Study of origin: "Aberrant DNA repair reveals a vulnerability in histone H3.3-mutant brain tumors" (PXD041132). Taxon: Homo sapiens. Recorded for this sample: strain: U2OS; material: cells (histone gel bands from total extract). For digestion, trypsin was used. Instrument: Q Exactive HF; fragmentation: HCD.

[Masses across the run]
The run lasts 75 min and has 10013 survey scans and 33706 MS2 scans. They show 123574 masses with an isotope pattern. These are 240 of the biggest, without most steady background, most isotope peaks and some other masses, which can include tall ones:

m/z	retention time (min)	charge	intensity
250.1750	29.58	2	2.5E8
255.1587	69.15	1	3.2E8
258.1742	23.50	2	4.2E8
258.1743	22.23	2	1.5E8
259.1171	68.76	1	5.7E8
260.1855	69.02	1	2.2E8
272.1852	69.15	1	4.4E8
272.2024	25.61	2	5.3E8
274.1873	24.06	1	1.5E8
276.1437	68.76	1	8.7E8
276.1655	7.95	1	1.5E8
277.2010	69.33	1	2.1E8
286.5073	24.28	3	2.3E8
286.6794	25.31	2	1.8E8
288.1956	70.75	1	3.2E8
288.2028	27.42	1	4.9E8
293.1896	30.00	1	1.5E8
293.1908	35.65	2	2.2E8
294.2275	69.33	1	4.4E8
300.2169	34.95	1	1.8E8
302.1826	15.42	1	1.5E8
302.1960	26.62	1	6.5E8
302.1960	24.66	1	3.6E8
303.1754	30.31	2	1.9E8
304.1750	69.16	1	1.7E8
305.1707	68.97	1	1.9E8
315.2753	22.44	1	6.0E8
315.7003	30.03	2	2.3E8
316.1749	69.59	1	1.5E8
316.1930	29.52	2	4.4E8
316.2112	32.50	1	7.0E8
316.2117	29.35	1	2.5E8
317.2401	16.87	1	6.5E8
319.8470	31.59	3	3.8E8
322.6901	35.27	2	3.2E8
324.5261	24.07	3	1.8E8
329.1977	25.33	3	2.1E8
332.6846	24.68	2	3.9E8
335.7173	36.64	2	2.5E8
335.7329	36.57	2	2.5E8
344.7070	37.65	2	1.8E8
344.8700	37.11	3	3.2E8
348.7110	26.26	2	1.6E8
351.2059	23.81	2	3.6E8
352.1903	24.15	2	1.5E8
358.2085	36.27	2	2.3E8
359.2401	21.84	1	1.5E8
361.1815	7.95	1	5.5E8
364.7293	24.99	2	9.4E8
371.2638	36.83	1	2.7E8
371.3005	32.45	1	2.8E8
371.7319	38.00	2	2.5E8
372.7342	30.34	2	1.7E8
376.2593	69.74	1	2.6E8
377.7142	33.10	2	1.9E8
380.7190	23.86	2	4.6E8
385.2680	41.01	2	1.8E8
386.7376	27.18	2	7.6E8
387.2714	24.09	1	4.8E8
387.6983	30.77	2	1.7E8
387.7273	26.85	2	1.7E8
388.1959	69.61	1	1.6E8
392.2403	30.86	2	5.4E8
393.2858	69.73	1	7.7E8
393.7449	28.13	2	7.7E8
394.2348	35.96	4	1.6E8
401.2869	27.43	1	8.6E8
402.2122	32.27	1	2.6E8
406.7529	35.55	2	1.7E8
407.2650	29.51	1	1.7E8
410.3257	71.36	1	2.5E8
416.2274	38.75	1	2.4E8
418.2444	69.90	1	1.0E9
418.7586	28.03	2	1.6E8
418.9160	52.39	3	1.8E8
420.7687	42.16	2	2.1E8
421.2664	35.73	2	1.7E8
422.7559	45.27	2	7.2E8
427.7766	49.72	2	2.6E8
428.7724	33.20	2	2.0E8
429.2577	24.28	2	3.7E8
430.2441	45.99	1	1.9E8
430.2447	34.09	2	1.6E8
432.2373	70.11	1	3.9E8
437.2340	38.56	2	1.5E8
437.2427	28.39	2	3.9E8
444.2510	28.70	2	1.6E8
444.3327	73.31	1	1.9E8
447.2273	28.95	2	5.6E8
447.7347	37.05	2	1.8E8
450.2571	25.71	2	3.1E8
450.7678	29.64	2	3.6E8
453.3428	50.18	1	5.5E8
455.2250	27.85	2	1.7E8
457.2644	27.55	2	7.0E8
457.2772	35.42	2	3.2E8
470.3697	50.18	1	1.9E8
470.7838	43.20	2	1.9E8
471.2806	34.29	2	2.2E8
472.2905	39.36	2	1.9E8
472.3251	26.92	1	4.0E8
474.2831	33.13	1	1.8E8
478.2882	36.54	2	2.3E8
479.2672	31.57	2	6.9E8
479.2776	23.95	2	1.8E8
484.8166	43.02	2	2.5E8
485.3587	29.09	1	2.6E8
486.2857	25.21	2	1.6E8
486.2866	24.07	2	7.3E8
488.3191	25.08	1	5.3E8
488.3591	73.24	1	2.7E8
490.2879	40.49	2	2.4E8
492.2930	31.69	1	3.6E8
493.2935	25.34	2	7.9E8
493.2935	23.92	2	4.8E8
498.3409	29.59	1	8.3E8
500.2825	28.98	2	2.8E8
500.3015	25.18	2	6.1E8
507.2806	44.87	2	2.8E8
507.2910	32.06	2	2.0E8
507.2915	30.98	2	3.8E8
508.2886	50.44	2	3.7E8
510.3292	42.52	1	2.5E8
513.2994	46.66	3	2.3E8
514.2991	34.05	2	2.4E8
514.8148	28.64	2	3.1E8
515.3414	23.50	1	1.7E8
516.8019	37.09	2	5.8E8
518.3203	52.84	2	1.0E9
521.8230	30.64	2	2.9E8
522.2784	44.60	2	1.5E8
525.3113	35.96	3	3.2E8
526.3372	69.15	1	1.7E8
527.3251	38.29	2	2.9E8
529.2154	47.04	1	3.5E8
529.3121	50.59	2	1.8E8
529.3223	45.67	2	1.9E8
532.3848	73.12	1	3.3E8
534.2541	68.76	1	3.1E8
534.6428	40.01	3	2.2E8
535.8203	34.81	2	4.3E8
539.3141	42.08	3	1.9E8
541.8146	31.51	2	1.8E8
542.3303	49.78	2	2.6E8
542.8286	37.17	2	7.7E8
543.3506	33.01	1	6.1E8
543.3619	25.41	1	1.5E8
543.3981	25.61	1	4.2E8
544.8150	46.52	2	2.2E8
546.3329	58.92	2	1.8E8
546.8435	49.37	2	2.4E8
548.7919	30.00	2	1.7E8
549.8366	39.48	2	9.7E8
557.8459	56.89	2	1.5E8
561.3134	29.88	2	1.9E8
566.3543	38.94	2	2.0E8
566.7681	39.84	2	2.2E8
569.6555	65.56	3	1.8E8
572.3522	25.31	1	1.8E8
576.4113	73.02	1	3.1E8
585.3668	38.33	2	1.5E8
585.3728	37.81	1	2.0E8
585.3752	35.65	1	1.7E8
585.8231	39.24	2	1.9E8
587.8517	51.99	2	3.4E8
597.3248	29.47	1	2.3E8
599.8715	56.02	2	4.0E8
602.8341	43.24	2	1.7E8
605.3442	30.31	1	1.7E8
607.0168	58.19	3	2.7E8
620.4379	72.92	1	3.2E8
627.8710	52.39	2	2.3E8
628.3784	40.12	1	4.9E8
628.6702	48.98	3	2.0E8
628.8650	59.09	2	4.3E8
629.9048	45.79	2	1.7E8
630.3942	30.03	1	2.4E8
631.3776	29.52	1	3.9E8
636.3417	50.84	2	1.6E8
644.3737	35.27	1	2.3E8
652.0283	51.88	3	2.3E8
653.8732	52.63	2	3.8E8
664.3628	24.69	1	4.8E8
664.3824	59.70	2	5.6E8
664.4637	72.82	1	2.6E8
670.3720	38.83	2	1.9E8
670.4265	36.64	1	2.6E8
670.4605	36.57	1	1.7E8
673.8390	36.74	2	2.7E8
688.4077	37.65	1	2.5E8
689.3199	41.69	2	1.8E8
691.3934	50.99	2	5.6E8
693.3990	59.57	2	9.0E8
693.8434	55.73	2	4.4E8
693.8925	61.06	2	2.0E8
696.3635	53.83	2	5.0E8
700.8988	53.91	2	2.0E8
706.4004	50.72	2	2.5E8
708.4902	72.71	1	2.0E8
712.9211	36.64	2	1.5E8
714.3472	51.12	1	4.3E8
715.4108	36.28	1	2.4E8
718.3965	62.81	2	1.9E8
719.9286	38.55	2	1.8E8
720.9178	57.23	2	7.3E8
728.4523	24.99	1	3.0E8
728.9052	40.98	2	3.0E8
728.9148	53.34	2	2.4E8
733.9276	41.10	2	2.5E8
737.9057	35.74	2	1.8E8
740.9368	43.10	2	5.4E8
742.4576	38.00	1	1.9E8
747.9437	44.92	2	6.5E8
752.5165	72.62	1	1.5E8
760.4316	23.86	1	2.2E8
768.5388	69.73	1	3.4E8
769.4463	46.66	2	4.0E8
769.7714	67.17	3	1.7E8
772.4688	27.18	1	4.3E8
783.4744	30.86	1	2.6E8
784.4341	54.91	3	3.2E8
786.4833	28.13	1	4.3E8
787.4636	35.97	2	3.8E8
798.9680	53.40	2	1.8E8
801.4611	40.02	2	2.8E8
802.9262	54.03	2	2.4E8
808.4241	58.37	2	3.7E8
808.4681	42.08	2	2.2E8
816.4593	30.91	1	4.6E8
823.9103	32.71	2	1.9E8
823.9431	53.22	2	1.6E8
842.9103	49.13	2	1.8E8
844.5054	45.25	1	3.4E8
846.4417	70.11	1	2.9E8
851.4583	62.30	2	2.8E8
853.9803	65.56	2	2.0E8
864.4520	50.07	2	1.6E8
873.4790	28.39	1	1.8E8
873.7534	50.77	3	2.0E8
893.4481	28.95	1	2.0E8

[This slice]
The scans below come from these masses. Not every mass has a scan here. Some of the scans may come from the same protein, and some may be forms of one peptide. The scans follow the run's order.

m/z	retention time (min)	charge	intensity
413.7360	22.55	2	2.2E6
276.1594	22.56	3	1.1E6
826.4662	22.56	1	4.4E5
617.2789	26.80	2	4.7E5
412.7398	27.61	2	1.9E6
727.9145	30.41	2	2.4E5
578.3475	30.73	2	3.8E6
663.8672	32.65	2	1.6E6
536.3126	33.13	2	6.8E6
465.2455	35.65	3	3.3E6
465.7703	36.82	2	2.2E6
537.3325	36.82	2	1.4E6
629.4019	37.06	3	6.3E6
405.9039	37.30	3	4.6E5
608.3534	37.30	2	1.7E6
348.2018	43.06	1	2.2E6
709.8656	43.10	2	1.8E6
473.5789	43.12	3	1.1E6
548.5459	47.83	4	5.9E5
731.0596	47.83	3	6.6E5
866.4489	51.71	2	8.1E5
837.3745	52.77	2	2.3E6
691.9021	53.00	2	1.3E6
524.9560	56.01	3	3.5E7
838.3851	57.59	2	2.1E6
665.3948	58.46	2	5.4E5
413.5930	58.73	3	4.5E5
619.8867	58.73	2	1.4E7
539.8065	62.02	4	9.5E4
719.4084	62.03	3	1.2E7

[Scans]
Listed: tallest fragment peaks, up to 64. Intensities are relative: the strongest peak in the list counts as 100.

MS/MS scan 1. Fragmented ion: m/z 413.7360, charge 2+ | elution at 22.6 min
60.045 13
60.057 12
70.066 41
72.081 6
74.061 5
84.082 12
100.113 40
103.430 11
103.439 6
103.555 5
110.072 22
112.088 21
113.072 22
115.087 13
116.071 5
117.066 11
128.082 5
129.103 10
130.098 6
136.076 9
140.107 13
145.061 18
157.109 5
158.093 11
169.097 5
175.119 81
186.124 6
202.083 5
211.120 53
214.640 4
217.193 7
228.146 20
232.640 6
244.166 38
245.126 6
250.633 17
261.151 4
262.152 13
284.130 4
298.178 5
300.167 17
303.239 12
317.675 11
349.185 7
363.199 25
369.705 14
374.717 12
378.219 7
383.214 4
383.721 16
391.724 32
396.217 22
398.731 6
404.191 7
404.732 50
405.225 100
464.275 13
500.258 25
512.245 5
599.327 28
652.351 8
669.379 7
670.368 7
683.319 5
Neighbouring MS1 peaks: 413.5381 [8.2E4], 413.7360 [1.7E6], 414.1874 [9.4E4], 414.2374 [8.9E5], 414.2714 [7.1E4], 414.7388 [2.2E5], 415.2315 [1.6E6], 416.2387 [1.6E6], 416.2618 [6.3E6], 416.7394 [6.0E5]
Best match: ARVHTSR
Confidence in the match: very strong, 99%
Protein: Aspartate--tRNA ligase, cytoplasmic (DARS1, P14868)
What each peak is:
m/z 175.119: y1
m/z 262.152: y2
m/z 363.199: y3
m/z 500.258: y4
m/z 250.633: y4^2
m/z 599.327: y5
m/z 300.167: y5^2
m/z 378.219: y6^2
m/z 228.146: b2
m/z 464.275: b4
m/z 232.640: b4^2
m/z 652.351: b6
m/z 157.109: y1-H2O
m/z 158.093: y1-NH3
m/z 245.126: y2-NH3
m/z 369.705: y6-NH3^2
m/z 211.120: b2-NH3
m/z 317.675: b6-H2O^2
m/z 404.732: precursor-H2O^2
m/z 405.225: precursor-NH3^2
m/z 60.045: S immonium
m/z 72.081: V immonium
m/z 74.061: T immonium
m/z 110.072: H immonium
m/z 112.088: R-NH3 immonium

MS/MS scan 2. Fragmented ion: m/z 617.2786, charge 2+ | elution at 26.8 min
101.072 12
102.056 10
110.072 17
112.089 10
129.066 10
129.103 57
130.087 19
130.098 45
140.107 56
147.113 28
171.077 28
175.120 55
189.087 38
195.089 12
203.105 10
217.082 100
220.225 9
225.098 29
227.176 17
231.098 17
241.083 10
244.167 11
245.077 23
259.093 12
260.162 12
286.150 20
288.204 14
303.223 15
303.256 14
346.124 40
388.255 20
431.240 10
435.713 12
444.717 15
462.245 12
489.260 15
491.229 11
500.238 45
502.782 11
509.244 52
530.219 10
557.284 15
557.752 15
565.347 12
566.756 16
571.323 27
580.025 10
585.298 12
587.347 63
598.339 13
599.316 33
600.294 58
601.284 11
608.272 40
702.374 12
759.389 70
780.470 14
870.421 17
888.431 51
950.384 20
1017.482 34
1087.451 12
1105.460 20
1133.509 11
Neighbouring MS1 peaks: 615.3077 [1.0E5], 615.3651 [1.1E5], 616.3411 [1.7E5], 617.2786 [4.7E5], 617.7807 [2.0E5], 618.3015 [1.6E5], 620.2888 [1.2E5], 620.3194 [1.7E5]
Best match: TDEEGDFRHK
Confidence in the match: very strong, 98%
Protein: Junctional adhesion molecule C (JAM3, Q9BX67)
What each peak is:
m/z 147.113: y1
m/z 587.347: y4
m/z 702.374: y5
m/z 759.389: y6
m/z 888.431: y7
m/z 444.717: y7^2
m/z 1017.482: y8
m/z 509.244: y8^2
m/z 566.756: y9^2
m/z 217.082: b2
m/z 346.124: b3
m/z 950.384: b8
m/z 1087.451: b9
m/z 129.103: y1-H2O
m/z 130.087: y1-NH3
m/z 870.421: y7-H2O
m/z 435.713: y7-H2O^2
m/z 500.238: y8-H2O^2
m/z 557.752: y9-H2O^2
m/z 189.087: a2
m/z 608.272: precursor-H2O^2
m/z 231.098: EE-CO internal
m/z 241.083: EE-H2O internal
m/z 245.077: DE internal
m/z 259.093: EE internal
m/z 102.056: E immonium
m/z 110.072: H immonium
m/z 112.089: R-NH3 immonium

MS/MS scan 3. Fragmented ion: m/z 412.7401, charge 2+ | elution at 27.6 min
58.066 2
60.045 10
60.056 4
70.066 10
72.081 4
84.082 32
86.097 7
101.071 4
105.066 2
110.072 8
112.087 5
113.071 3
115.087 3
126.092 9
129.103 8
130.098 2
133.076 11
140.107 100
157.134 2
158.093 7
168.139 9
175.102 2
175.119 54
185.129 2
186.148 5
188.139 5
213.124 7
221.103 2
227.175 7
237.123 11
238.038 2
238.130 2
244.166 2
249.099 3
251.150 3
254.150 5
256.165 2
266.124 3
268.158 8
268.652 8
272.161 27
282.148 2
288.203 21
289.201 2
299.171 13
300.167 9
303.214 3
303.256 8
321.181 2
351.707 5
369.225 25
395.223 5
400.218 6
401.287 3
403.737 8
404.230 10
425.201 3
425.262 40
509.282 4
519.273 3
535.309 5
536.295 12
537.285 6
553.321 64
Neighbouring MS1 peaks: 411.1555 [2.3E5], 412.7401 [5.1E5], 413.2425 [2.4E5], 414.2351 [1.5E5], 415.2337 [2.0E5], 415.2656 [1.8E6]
Best match: K[Propionyl]SGAHLR
Confidence in the match: moderate, 80%
Runners-up: [Propionyl]-KSGAHLR, very weak, 5%; something else, very weak, 15%
Protein: Cartilage acidic protein 1 (CRTAC1, Q9NQ79)
What each peak is, taking the likeliest candidate:
m/z 175.119: y1
m/z 288.203: y2
m/z 425.262: y3
m/z 553.321: y5
m/z 272.161: b2
m/z 400.218: b4
m/z 158.093: y1-NH3
m/z 536.295: y5-NH3
m/z 268.652: y5-NH3^2
m/z 254.150: b2-H2O
m/z 519.273: b5-H2O
m/z 157.134: a1
m/z 244.166: a2
m/z 403.737: precursor-H2O^2
m/z 404.230: precursor-NH3^2
m/z 251.150: HL internal
m/z 266.124: GAH internal
m/z 60.045: S immonium
m/z 86.097: L/I immonium
m/z 110.072: H immonium
m/z 112.087: R-NH3 immonium

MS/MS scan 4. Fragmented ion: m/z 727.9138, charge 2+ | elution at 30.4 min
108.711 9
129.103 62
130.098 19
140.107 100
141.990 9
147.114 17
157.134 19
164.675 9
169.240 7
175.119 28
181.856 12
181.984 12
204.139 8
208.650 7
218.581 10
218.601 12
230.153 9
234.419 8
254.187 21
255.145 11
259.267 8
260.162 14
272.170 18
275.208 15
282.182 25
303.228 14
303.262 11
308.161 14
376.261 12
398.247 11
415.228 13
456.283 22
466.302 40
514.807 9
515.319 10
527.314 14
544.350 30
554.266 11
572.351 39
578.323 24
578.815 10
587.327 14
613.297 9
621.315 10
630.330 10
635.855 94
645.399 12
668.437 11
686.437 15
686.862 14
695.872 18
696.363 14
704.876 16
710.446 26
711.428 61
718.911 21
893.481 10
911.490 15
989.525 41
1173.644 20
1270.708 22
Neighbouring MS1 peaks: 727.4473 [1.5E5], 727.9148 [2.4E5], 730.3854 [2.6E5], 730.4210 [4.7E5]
Best match: K[Propionyl]PK[Propionyl]SQETPATKK
Confidence in the match: strong, 85%
Runners-up: something else, very weak, 15%
Protein: U1 small nuclear ribonucleoprotein A (SNRPA, P09012)
What each peak is:
m/z 147.114: y1
m/z 275.208: y2
m/z 376.261: y3
m/z 544.350: y5
m/z 645.399: y6
m/z 989.525: y9
m/z 1173.644: y10
m/z 587.327: y10^2
m/z 1270.708: y11
m/z 635.855: y11^2
m/z 282.182: b2
m/z 466.302: b3
m/z 911.490: b7
m/z 129.103: y1-H2O
m/z 527.314: y5-NH3
m/z 578.323: y10-H2O^2
m/z 578.815: y10-NH3^2
m/z 893.481: b7-H2O
m/z 157.134: a1
m/z 254.187: a2
m/z 718.911: precursor-H2O^2

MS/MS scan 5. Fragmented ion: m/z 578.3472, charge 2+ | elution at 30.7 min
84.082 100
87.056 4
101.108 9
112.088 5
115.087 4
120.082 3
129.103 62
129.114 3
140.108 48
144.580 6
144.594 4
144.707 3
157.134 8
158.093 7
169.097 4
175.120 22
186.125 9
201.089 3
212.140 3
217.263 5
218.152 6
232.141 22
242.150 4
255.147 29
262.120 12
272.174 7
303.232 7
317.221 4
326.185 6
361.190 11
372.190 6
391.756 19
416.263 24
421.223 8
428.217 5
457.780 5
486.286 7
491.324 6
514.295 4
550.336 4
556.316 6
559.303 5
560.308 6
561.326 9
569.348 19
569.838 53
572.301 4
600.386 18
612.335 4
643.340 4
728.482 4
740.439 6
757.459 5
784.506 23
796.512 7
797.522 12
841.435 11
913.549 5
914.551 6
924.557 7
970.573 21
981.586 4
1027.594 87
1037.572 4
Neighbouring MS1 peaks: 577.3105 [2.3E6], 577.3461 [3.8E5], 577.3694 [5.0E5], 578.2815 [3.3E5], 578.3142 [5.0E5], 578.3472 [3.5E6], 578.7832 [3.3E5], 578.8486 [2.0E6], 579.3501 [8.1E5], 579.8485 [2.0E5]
Best match: AAQTK[Propionyl]LAK[Propionyl]GR
Confidence in the match: moderate, 80%
Runners-up: something else, very weak, 20%
Protein: Cilia- and flagella-associated protein 99 (CFAP99, D6REC4), if the peptide is right
What each peak is:
m/z 175.120: y1
m/z 232.141: y2
m/z 416.263: y3
m/z 600.386: y5
m/z 784.506: y6
m/z 372.190: b4
m/z 556.316: b5
m/z 740.439: b7
m/z 924.557: b8
m/z 981.586: b9
m/z 158.093: y1-NH3
m/z 115.087: a2
m/z 569.348: precursor-H2O^2
m/z 569.838: precursor-NH3^2
m/z 112.088: R-NH3 immonium
m/z 129.114: R immonium

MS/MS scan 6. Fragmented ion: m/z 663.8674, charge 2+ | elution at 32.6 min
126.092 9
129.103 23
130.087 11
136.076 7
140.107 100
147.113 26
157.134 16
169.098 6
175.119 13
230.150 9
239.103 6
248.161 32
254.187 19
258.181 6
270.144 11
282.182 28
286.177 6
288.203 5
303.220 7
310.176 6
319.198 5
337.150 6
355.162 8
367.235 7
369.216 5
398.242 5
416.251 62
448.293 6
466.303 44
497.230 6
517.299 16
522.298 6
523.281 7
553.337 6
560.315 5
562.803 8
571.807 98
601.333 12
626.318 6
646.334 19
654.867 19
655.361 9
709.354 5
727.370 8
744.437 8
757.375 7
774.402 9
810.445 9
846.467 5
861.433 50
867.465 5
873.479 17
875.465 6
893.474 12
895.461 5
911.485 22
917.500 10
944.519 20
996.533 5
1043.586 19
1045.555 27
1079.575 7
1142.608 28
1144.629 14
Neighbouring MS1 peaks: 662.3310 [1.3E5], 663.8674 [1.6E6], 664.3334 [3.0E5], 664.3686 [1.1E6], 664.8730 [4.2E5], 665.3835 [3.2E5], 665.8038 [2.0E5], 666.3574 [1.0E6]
Best match: [Propionyl]-KPK[Propionyl]SQETPATK
Confidence in the match: weak, 45%
Runners-up: K[Propionyl]PK[Propionyl]SQETPATK, weak, 45%
Protein: U1 small nuclear ribonucleoprotein A (SNRPA, P09012)
What each peak is, taking the likeliest candidate:
m/z 147.113: y1
m/z 248.161: y2
m/z 319.198: y3
m/z 416.251: y4
m/z 517.299: y5
m/z 774.402: y7
m/z 861.433: y8
m/z 1045.555: y9
m/z 523.281: y9^2
m/z 1142.608: y10
m/z 571.807: y10^2
m/z 282.182: b2
m/z 466.303: b3
m/z 553.337: b4
m/z 810.445: b6
m/z 911.485: b7
m/z 1079.575: b9
m/z 129.103: y1-H2O
m/z 130.087: y1-NH3
m/z 230.150: y2-H2O
m/z 398.242: y4-H2O
m/z 757.375: y7-NH3
m/z 562.803: y10-H2O^2
m/z 448.293: b3-H2O
m/z 893.474: b7-H2O
m/z 157.134: a1
m/z 254.187: a2
m/z 654.867: precursor-H2O^2
m/z 655.361: precursor-NH3^2
m/z 169.098: PA internal
m/z 270.144: TPA internal
m/z 369.216: PK[Propionyl]S internal
m/z 626.318: PK[Propionyl]SQE internal

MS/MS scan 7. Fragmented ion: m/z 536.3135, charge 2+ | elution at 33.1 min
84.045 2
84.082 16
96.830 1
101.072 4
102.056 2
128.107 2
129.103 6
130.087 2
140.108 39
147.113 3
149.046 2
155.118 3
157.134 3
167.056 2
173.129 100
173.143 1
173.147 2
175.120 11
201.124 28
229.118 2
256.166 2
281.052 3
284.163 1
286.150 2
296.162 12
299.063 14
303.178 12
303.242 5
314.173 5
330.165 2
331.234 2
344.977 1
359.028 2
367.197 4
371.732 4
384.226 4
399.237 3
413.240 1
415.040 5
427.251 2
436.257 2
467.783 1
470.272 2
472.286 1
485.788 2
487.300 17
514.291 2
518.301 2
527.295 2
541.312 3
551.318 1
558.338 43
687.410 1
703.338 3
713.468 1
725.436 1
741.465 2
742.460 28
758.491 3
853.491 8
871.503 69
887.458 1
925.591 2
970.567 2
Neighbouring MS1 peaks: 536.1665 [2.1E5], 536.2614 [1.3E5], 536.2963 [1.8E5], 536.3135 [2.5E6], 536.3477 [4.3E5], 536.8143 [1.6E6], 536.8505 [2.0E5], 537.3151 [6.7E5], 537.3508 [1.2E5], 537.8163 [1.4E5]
Best match: TVEK[Propionyl]AK[Propionyl]QR
Confidence in the match: strong, 90%
Protein: Aldehyde dehydrogenase X, mitochondrial (ALDH1B1, P30837)
What each peak is:
m/z 175.120: y1
m/z 303.178: y2
m/z 487.300: y3
m/z 558.338: y4
m/z 742.460: y5
m/z 371.732: y5^2
m/z 871.503: y6
m/z 436.257: y6^2
m/z 970.567: y7
m/z 485.788: y7^2
m/z 201.124: b2
m/z 330.165: b3
m/z 514.291: b4
m/z 286.150: y2-NH3
m/z 470.272: y3-NH3
m/z 541.312: y4-NH3
m/z 725.436: y5-NH3
m/z 853.491: y6-H2O
m/z 427.251: y6-H2O^2
m/z 284.163: b5-H2O^2
m/z 173.129: a2
m/z 229.118: VE internal
m/z 256.166: K[Propionyl]A internal
m/z 296.162: EK[Propionyl]-H2O internal
m/z 314.173: EK[Propionyl] internal
m/z 384.226: AK[Propionyl]Q internal
m/z 413.240: VEK[Propionyl] internal
m/z 84.045: E-H2O immonium
m/z 101.072: Q immonium
m/z 102.056: E immonium

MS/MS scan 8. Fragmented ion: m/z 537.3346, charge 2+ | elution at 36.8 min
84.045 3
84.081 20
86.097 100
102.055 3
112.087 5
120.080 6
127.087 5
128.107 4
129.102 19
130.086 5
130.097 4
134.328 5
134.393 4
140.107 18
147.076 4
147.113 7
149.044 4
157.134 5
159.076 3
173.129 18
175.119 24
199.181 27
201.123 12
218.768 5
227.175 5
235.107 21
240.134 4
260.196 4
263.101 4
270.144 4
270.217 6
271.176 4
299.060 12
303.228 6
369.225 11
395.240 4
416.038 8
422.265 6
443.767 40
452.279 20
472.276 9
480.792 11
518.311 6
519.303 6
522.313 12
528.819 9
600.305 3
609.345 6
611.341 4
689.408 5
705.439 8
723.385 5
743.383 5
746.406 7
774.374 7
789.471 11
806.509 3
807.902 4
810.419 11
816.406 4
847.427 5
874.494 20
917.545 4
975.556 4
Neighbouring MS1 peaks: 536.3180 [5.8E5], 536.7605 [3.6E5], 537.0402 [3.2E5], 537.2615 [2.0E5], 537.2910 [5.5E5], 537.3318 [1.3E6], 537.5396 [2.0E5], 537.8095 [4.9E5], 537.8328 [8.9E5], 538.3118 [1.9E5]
Best match: none found

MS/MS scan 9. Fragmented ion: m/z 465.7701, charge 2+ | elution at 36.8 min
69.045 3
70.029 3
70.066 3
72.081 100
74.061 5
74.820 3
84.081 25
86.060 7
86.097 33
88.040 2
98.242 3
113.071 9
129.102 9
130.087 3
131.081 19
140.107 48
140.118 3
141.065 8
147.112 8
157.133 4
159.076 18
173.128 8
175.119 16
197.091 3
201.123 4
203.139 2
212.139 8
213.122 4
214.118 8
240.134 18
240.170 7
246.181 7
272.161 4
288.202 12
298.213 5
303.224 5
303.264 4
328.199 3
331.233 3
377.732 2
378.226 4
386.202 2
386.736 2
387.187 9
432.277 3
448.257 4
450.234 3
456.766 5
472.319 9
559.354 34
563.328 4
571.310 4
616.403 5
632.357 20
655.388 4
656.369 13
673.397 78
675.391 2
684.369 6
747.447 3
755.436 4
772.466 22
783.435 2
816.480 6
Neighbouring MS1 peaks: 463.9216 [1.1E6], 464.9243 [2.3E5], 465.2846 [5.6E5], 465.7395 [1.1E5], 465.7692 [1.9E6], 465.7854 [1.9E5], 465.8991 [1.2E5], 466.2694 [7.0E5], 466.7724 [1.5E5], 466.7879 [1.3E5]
Best match: GTVNSK[Propionyl]LR
Confidence in the match: strong, 90%
Protein: DnaJ homolog subfamily C member 7 (DNAJC7, Q99615)
What each peak is:
m/z 175.119: y1
m/z 288.202: y2
m/z 472.319: y3
m/z 559.354: y4
m/z 673.397: y5
m/z 772.466: y6
m/z 386.736: y6^2
m/z 159.076: b2
m/z 655.388: y5-H2O
m/z 656.369: y5-NH3
m/z 328.199: y5-H2O^2
m/z 755.436: y6-NH3
m/z 377.732: y6-H2O^2
m/z 378.226: y6-NH3^2
m/z 141.065: b2-H2O
m/z 240.134: b3-H2O
m/z 131.081: a2
m/z 456.766: precursor-H2O^2
m/z 173.128: TV-CO internal
m/z 201.123: TV internal
m/z 214.118: VN internal
m/z 272.161: SK[Propionyl] internal
m/z 298.213: K[Propionyl]L internal
m/z 386.202: NSK[Propionyl] internal
m/z 72.081: V immonium
m/z 74.061: T immonium
m/z 86.097: L/I immonium

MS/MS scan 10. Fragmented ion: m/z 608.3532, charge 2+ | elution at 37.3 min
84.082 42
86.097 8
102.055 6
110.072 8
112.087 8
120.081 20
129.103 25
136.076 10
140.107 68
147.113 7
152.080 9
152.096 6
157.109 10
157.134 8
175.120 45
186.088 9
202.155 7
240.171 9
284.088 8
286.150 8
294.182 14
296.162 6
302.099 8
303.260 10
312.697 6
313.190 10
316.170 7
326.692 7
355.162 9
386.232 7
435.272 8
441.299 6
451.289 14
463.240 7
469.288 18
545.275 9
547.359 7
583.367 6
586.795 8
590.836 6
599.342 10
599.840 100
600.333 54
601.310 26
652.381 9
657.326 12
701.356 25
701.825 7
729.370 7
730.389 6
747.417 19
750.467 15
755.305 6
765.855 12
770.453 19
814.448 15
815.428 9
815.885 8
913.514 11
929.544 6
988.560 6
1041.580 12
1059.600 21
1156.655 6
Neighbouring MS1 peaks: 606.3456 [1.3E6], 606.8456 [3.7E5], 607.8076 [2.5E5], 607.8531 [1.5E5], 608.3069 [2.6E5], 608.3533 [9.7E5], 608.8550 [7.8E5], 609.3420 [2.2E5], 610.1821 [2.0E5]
Best match: RAQLPK[Propionyl]YQR
Confidence in the match: strong, 90%
Protein: BUB3-interacting and GLEBS motif-containing protein ZNF207 (ZNF207, O43670)
What each peak is:
m/z 175.120: y1
m/z 747.417: y5
m/z 988.560: y7
m/z 1059.600: y8
m/z 469.288: b4
m/z 750.467: b6
m/z 913.514: b7
m/z 1041.580: b8
m/z 157.109: y1-H2O
m/z 286.150: y2-NH3
m/z 730.389: y5-NH3
m/z 599.342: precursor-H2O^2
m/z 599.840: precursor-NH3^2
m/z 313.190: AQL internal
m/z 86.097: L/I immonium
m/z 112.087: R-NH3 immonium
m/z 136.076: Y immonium

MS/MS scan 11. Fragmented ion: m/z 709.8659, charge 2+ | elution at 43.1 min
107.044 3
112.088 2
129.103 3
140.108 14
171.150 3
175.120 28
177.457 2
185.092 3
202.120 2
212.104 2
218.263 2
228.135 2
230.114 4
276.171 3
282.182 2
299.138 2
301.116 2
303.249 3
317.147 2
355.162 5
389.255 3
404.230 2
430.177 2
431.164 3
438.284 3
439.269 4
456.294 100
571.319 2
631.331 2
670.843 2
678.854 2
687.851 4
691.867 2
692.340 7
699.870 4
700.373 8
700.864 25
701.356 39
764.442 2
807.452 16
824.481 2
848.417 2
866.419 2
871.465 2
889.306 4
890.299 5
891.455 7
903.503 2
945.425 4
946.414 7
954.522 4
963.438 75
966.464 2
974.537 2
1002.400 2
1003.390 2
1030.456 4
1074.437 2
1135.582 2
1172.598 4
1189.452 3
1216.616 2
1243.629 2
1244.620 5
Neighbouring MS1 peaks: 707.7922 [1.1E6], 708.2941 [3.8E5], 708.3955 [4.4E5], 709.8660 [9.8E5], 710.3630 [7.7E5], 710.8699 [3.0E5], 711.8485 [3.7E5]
Best match: QTSMFPRDPK[Propionyl]R
Confidence in the match: strong, 90%
Protein: Aspartate--tRNA ligase, cytoplasmic (DARS1, P14868)
What each peak is:
m/z 175.120: y1
m/z 456.294: y3
m/z 571.319: y4
m/z 824.481: y6
m/z 230.114: b2
m/z 317.147: b3
m/z 848.417: b7
m/z 963.438: b8
m/z 1244.620: b10
m/z 438.284: y3-H2O
m/z 439.269: y3-NH3
m/z 807.452: y6-NH3
m/z 404.230: y6-NH3^2
m/z 954.522: y7-NH3
m/z 1172.598: y9-NH3
m/z 212.104: b2-H2O
m/z 299.138: b3-H2O
m/z 430.177: b4-H2O
m/z 431.164: b4-NH3
m/z 945.425: b8-H2O
m/z 946.414: b8-NH3
m/z 202.120: a2
m/z 1216.616: a10
m/z 700.864: precursor-H2O^2
m/z 701.356: precursor-NH3^2
m/z 282.182: PK[Propionyl] internal
m/z 112.088: R-NH3 immonium

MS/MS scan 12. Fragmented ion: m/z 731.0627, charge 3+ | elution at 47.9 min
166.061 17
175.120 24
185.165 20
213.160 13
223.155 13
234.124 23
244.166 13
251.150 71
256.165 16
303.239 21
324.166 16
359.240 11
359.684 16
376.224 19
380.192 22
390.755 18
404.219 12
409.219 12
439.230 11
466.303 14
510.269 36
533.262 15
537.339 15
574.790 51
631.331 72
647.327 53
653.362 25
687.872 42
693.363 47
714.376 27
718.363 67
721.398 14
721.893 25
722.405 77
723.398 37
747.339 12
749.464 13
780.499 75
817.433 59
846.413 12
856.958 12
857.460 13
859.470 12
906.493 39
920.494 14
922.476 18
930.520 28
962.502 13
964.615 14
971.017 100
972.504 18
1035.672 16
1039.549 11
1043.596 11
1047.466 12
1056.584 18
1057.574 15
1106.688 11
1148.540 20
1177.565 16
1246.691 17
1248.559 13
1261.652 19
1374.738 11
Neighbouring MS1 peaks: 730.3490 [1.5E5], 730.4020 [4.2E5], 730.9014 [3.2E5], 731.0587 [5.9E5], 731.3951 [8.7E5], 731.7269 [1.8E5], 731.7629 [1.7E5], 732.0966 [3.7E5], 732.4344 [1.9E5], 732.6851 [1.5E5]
Best match: LHEVGRTEPELLVAHAYTR
Confidence in the match: very strong, 99%
Protein: Heme oxygenase 1 (HMOX1, P09601)
What each peak is:
m/z 175.120: y1
m/z 439.230: y3
m/z 510.269: y4
m/z 647.327: y5
m/z 324.166: y5^2
m/z 718.363: y6
m/z 359.684: y6^2
m/z 817.433: y7
m/z 409.219: y7^2
m/z 930.520: y8
m/z 1043.596: y9
m/z 856.958: y15^2
m/z 906.493: y16^2
m/z 971.017: y17^2
m/z 1039.549: y18^2
m/z 693.363: y18^3
m/z 251.150: b2
m/z 380.192: b3
m/z 922.476: b8
m/z 574.790: b10^2
m/z 1261.652: b11
m/z 631.331: b11^2
m/z 1374.738: b12
m/z 687.872: b12^2
m/z 962.502: y17-NH3^2
m/z 223.155: a2
m/z 185.165: LV-CO internal
m/z 213.160: LV internal
m/z 857.460: y15^2 M+1

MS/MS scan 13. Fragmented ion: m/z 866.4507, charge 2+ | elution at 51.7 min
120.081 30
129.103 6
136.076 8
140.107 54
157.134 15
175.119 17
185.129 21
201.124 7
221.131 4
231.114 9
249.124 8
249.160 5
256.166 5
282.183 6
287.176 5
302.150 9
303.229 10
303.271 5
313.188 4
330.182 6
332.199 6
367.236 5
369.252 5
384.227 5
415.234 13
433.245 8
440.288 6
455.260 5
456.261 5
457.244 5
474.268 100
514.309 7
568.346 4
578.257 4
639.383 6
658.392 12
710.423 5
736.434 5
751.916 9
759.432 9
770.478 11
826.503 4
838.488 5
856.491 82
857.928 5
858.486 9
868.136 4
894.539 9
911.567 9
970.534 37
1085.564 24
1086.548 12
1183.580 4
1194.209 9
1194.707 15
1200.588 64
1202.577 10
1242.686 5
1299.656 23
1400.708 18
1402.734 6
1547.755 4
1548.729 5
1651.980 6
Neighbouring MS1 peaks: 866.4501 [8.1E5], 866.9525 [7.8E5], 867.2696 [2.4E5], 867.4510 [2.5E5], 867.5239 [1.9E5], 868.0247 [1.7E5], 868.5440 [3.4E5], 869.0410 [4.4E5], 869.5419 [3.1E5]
Best match: LAFTVDDNPTK[Propionyl]PTTR
Confidence in the match: strong, 90%
Protein: WW domain-containing oxidoreductase (WWOX, Q9NZC7)
What each peak is:
m/z 175.119: y1
m/z 474.268: y4
m/z 658.392: y5
m/z 759.432: y6
m/z 856.491: y7
m/z 970.534: y8
m/z 1085.564: y9
m/z 1200.588: y10
m/z 1299.656: y11
m/z 1400.708: y12
m/z 185.129: b2
m/z 332.199: b3
m/z 433.245: b4
m/z 456.261: y4-H2O
m/z 457.244: y4-NH3
m/z 838.488: y7-H2O
m/z 415.234: b4-H2O
m/z 514.309: b5-H2O
m/z 157.134: a2
m/z 201.124: TV internal
m/z 221.131: FT-CO internal
m/z 231.114: FT-H2O internal
m/z 249.124: FT internal
m/z 282.183: K[Propionyl]P internal
m/z 120.081: F immonium

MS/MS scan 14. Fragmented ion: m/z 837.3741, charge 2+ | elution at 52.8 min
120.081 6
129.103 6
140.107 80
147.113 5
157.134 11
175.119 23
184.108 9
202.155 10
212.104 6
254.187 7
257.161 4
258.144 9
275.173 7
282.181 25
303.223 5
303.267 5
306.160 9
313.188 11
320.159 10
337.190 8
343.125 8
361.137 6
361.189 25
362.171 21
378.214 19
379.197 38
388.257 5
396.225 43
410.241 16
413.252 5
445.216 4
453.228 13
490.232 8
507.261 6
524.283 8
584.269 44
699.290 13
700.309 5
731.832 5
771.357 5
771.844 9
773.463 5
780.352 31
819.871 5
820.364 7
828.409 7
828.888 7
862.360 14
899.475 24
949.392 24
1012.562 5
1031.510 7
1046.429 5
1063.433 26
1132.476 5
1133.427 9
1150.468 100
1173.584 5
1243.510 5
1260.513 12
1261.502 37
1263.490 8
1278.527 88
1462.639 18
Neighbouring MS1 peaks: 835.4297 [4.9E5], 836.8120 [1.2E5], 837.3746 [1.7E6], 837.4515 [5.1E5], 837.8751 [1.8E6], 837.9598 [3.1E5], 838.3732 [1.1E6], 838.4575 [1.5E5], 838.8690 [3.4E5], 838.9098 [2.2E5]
Best match: NPK[Propionyl]QSNSYDMFMR
Confidence in the match: strong, 90%
Protein: Aspartate--tRNA ligase, cytoplasmic (DARS1, P14868)
What each peak is:
m/z 175.119: y1
m/z 306.160: y2
m/z 453.228: y3
m/z 584.269: y4
m/z 699.290: y5
m/z 862.360: y6
m/z 949.392: y7
m/z 1063.433: y8
m/z 1150.468: y9
m/z 1278.527: y10
m/z 1462.639: y11
m/z 731.832: y11^2
m/z 780.352: y12^2
m/z 212.104: b2
m/z 396.225: b3
m/z 524.283: b4
m/z 1260.513: y10-H2O
m/z 1261.502: y10-NH3
m/z 771.844: y12-NH3^2
m/z 378.214: b3-H2O
m/z 379.197: b3-NH3
m/z 507.261: b4-NH3
m/z 184.108: a2
m/z 254.187: PK[Propionyl]-CO internal
m/z 282.181: PK[Propionyl] internal
m/z 313.188: K[Propionyl]Q internal
m/z 410.241: PK[Propionyl]Q internal
m/z 120.081: F immonium

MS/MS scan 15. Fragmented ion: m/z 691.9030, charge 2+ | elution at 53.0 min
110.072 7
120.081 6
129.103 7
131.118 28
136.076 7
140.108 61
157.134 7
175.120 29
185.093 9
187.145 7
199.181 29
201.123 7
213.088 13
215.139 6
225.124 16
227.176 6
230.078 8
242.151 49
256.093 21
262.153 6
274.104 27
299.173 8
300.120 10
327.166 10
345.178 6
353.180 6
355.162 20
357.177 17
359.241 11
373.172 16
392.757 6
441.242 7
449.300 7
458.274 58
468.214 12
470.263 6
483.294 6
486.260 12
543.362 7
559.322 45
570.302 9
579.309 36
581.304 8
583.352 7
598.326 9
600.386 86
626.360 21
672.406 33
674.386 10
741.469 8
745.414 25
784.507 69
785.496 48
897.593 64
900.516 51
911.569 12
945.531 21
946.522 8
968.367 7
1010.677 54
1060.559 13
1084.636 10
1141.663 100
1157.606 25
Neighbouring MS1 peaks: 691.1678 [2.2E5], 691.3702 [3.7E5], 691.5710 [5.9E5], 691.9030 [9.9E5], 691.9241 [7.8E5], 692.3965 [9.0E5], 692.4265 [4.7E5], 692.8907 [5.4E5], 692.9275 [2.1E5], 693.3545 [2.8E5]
Best match: IQGK[Propionyl]DLLTPVSR
Confidence in the match: strong, 90%
Protein: Alpha-ketoglutarate-dependent dioxygenase FTO (FTO, Q9C0B1)
What each peak is:
m/z 175.120: y1
m/z 262.153: y2
m/z 458.274: y4
m/z 559.322: y5
m/z 672.406: y6
m/z 785.496: y7
m/z 900.516: y8
m/z 1084.636: y9
m/z 1141.663: y10
m/z 242.151: b2
m/z 299.173: b3
m/z 483.294: b4
m/z 598.326: b5
m/z 441.242: y4-NH3
m/z 626.360: y11-H2O^2
m/z 225.124: b2-NH3
m/z 357.177: GK[Propionyl]D internal
m/z 470.263: GK[Propionyl]DL internal

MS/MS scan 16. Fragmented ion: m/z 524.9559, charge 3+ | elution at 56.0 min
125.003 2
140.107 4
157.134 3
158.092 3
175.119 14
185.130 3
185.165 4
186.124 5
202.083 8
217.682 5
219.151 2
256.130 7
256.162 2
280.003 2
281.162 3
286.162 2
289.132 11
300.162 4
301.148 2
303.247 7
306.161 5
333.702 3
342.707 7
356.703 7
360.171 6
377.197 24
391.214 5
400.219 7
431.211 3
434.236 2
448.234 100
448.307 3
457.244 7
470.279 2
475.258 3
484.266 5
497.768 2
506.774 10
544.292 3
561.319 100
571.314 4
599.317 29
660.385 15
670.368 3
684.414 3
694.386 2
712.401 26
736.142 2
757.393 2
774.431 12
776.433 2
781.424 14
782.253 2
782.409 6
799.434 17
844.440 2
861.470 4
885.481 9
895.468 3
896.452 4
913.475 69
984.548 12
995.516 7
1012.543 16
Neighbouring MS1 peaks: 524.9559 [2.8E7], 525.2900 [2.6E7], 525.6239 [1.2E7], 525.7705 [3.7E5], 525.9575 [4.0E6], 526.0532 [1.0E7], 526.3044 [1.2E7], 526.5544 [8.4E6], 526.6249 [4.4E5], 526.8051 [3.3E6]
Best match: [Propionyl]-KREELSNVLAAMR
Confidence in the match: moderate, 80%
Runners-up: K[Propionyl]REELSNVLAAMR, very weak, 10%
Protein: Large ribosomal subunit protein eL36 (RPL36, Q9Y3U8)
What each peak is, taking the likeliest candidate:
m/z 175.119: y1
m/z 306.161: y2
m/z 377.197: y3
m/z 448.234: y4
m/z 561.319: y5
m/z 281.162: y5^2
m/z 660.385: y6
m/z 774.431: y7
m/z 861.470: y8
m/z 185.130: b1
m/z 470.279: b3
m/z 599.317: b4
m/z 300.162: b4^2
m/z 712.401: b5
m/z 356.703: b5^2
m/z 799.434: b6
m/z 400.219: b6^2
m/z 913.475: b7
m/z 457.244: b7^2
m/z 1012.543: b8
m/z 506.774: b8^2
m/z 158.092: y1-NH3
m/z 289.132: y2-NH3
m/z 360.171: y3-NH3
m/z 431.211: y4-NH3
m/z 544.292: y5-NH3
m/z 844.440: y8-NH3
m/z 694.386: b5-H2O
m/z 781.424: b6-H2O
m/z 782.409: b6-NH3
m/z 391.214: b6-H2O^2
m/z 895.468: b7-H2O
m/z 896.452: b7-NH3
m/z 995.516: b8-NH3
m/z 497.768: b8-H2O^2
m/z 157.134: a1
m/z 885.481: a7
m/z 984.548: a8
m/z 202.083: SN internal

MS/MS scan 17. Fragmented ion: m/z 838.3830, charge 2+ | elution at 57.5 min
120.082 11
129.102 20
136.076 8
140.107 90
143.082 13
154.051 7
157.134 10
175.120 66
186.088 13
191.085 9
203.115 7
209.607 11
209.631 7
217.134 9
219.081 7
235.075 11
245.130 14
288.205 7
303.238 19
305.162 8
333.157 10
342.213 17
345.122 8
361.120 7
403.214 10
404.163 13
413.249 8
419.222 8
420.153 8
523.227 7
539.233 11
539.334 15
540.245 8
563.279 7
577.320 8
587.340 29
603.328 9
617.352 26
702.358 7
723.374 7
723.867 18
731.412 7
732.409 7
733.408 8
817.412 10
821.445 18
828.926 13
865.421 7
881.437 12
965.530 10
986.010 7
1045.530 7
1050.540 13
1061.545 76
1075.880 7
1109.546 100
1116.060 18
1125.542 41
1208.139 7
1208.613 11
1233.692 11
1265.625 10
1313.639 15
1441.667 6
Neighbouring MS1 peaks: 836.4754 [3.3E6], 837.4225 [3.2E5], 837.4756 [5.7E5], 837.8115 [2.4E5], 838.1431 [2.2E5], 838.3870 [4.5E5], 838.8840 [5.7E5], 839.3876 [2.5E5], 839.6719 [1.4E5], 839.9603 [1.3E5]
Best match: SM[Oxidation]QGFPFYDK[Propionyl]PMR
Confidence in the match: strong, 90%
Protein: U1 small nuclear ribonucleoprotein A (SNRPA, P09012)
What each peak is:
m/z 175.120: y1
m/z 403.214: y3
m/z 587.340: y4
m/z 702.358: y5
m/z 865.421: y6
m/z 1109.546: y8
m/z 1313.639: y10
m/z 1441.667: y11
m/z 235.075: b2
m/z 420.153: b4
m/z 345.122: b3-H2O
m/z 333.157: QGF internal
m/z 120.082: F immonium
m/z 136.076: Y immonium

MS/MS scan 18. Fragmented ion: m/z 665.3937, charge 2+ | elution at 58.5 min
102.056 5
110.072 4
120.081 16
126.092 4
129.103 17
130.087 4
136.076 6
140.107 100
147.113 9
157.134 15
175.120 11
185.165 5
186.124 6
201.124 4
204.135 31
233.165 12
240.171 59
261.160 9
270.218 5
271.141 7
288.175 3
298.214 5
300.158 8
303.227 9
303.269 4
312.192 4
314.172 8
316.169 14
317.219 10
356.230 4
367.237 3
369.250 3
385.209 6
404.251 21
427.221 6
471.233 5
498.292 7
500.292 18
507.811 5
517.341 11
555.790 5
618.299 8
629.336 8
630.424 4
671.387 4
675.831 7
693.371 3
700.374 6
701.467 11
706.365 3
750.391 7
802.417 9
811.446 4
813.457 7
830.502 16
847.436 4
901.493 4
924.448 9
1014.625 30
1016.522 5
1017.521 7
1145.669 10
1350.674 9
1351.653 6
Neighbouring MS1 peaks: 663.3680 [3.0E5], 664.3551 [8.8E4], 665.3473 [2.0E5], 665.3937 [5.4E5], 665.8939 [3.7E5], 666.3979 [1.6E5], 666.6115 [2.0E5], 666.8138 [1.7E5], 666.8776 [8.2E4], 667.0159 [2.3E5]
Best match: K[Propionyl]MK[Propionyl]EALLSIGK
Confidence in the match: strong, 90%
Protein: Protein FAM136A (FAM136A, Q96C01)
What each peak is:
m/z 147.113: y1
m/z 204.135: y2
m/z 317.219: y3
m/z 404.251: y4
m/z 517.341: y5
m/z 630.424: y6
m/z 701.467: y7
m/z 830.502: y8
m/z 1014.625: y9
m/z 507.811: y9^2
m/z 1145.669: y10
m/z 316.169: b2
m/z 500.292: b3
m/z 629.336: b4
m/z 700.374: b5
m/z 813.457: b6
m/z 129.103: y1-H2O
m/z 130.087: y1-NH3
m/z 186.124: y2-H2O
m/z 498.292: b8-H2O^2
m/z 157.134: a1
m/z 288.175: a2
m/z 298.214: ALL internal
m/z 314.172: EAL internal
m/z 385.209: K[Propionyl]EA internal
m/z 102.056: E immonium

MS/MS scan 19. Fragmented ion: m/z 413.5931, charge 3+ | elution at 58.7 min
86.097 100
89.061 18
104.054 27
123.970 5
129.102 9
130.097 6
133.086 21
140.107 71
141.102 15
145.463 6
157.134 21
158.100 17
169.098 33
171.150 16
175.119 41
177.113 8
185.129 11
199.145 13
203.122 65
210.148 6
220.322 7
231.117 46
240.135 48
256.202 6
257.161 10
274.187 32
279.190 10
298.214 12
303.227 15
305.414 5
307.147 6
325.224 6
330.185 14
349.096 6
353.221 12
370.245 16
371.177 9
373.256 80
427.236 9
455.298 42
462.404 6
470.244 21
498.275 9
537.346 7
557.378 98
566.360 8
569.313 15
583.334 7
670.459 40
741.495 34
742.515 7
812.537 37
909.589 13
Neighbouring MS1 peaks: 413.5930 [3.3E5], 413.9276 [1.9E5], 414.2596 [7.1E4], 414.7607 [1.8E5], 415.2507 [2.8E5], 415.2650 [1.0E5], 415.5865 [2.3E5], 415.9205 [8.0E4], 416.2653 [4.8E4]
Best match: MVVPAALK[Propionyl]VVR
Confidence in the match: strong, 90%
Protein: Large ribosomal subunit protein uL13 (RPL13A, P40429) (or a close relative)
What each peak is:
m/z 175.119: y1
m/z 274.187: y2
m/z 373.256: y3
m/z 557.378: y4
m/z 279.190: y4^2
m/z 670.459: y5
m/z 741.495: y6
m/z 812.537: y7
m/z 909.589: y8
m/z 455.298: y8^2
m/z 231.117: b2
m/z 330.185: b3
m/z 427.236: b4
m/z 498.275: b5
m/z 569.313: b6
m/z 257.161: y2-NH3
m/z 203.122: a2
m/z 141.102: PA-CO internal
m/z 157.134: AL-CO internal
m/z 169.098: PA internal
m/z 171.150: VV-CO internal
m/z 185.129: AL internal
m/z 199.145: VV internal
m/z 240.135: PAA internal
m/z 298.214: LK[Propionyl] internal
m/z 353.221: PAAL internal
m/z 86.097: L/I immonium
m/z 104.054: M immonium

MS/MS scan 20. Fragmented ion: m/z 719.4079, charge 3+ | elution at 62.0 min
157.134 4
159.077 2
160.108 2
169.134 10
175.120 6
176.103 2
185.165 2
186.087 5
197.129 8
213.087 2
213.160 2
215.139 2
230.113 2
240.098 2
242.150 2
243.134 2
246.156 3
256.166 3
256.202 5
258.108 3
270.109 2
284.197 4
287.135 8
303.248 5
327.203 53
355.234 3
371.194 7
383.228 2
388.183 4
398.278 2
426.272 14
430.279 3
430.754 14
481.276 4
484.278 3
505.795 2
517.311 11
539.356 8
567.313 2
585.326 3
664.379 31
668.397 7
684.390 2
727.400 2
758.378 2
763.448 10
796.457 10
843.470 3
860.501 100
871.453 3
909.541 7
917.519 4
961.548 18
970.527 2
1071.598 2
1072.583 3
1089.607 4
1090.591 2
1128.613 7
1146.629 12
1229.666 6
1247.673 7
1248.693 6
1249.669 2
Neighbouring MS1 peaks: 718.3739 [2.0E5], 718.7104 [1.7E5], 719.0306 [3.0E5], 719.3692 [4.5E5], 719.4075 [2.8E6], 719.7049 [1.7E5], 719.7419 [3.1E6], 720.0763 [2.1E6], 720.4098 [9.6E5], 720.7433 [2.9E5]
Best match: AAK[Propionyl]VLEQLTGQTPVFSK[Propionyl]AR
Confidence in the match: strong, 90%
Protein: Large ribosomal subunit protein uL5 (RPL11, P62913)
What each peak is:
m/z 175.120: y1
m/z 246.156: y2
m/z 430.279: y3
m/z 517.311: y4
m/z 664.379: y5
m/z 763.448: y6
m/z 860.501: y7
m/z 430.754: y7^2
m/z 961.548: y8
m/z 481.276: y8^2
m/z 1089.607: y9
m/z 1146.629: y10
m/z 1247.673: y11
m/z 327.203: b3
m/z 426.272: b4
m/z 539.356: b5
m/z 668.397: b6
m/z 796.457: b7
m/z 909.541: b8
m/z 505.795: b9^2
m/z 843.470: y7-NH3
m/z 1071.598: y9-H2O
m/z 1072.583: y9-NH3
m/z 1128.613: y10-H2O
m/z 1229.666: y11-H2O
m/z 398.278: a4
m/z 159.077: TG internal
m/z 169.134: PV-CO internal
m/z 185.165: VL-CO internal
m/z 186.087: GQ internal
m/z 197.129: PV internal
m/z 213.160: VL internal
m/z 215.139: LT internal
m/z 230.113: QT internal
m/z 240.098: EQ-H2O internal
m/z 242.150: QL internal
m/z 243.134: LE internal
m/z 256.166: AK[Propionyl] internal
m/z 256.202: K[Propionyl]V-CO internal
m/z 258.108: EQ internal
m/z 284.197: K[Propionyl]V internal
m/z 287.135: TGQ internal
m/z 355.234: AK[Propionyl]V internal
m/z 371.194: LEQ internal
m/z 388.183: TGQT internal
m/z 484.278: LEQL internal

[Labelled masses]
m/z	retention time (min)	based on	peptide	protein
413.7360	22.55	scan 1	ARVHTSR	DARS1
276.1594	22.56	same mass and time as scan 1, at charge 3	ARVHTSR	DARS1
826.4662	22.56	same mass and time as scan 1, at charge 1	ARVHTSR	DARS1
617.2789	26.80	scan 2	TDEEGDFRHK	JAM3
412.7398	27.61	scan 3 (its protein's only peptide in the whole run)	K[Propionyl]SGAHLR (site uncertain)	CRTAC1 (rests on one peptide)
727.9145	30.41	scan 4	K[Propionyl]PK[Propionyl]SQETPATKK	SNRPA
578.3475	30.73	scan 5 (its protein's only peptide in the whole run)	AAQTK[Propionyl]LAK[Propionyl]GR (uncertain)	CFAP99, if the peptide is right (rests on one peptide)
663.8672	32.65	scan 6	[Propionyl]-KPK[Propionyl]SQETPATK (site uncertain)	SNRPA
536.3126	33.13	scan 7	TVEK[Propionyl]AK[Propionyl]QR	ALDH1B1
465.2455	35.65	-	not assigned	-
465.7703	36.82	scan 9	GTVNSK[Propionyl]LR	DNAJC7
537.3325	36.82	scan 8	not assigned	-
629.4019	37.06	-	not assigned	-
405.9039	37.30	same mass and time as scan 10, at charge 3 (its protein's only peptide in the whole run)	RAQLPK[Propionyl]YQR	ZNF207 (rests on one peptide)
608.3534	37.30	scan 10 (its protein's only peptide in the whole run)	RAQLPK[Propionyl]YQR	ZNF207 (rests on one peptide)
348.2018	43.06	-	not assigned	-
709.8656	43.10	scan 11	QTSMFPRDPK[Propionyl]R	DARS1
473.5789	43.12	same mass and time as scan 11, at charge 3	QTSMFPRDPK[Propionyl]R	DARS1
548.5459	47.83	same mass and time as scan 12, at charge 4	LHEVGRTEPELLVAHAYTR	HMOX1
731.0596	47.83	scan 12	LHEVGRTEPELLVAHAYTR	HMOX1
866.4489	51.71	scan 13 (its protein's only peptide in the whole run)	LAFTVDDNPTK[Propionyl]PTTR	WWOX (rests on one peptide)
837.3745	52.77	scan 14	NPK[Propionyl]QSNSYDMFMR	DARS1
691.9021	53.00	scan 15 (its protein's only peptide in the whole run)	IQGK[Propionyl]DLLTPVSR	FTO (rests on one peptide)
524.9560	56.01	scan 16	[Propionyl]-KREELSNVLAAMR (site uncertain)	RPL36
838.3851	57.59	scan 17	SM[Oxidation]QGFPFYDK[Propionyl]PMR	SNRPA
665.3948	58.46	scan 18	K[Propionyl]MK[Propionyl]EALLSIGK	FAM136A
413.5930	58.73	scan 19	MVVPAALK[Propionyl]VVR	RPL13A (or a close relative)
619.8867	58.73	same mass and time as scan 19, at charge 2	MVVPAALK[Propionyl]VVR	RPL13A (or a close relative)
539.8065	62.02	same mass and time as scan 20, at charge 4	AAK[Propionyl]VLEQLTGQTPVFSK[Propionyl]AR	RPL11
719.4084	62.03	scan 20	AAK[Propionyl]VLEQLTGQTPVFSK[Propionyl]AR	RPL11

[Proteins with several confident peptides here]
- Scans 1, 11 and 14: 3 peptides of Aspartate--tRNA ligase, cytoplasmic (DARS1, P14868). These scans cover residues 64-70, 409-421 and 488-498 of its 501 residues.
- Scans 4, 6 and 17: 3 peptides of U1 small nuclear ribonucleoprotein A (SNRPA, P09012). These scans cover residues 71-83 and 112-123 of its 282 residues.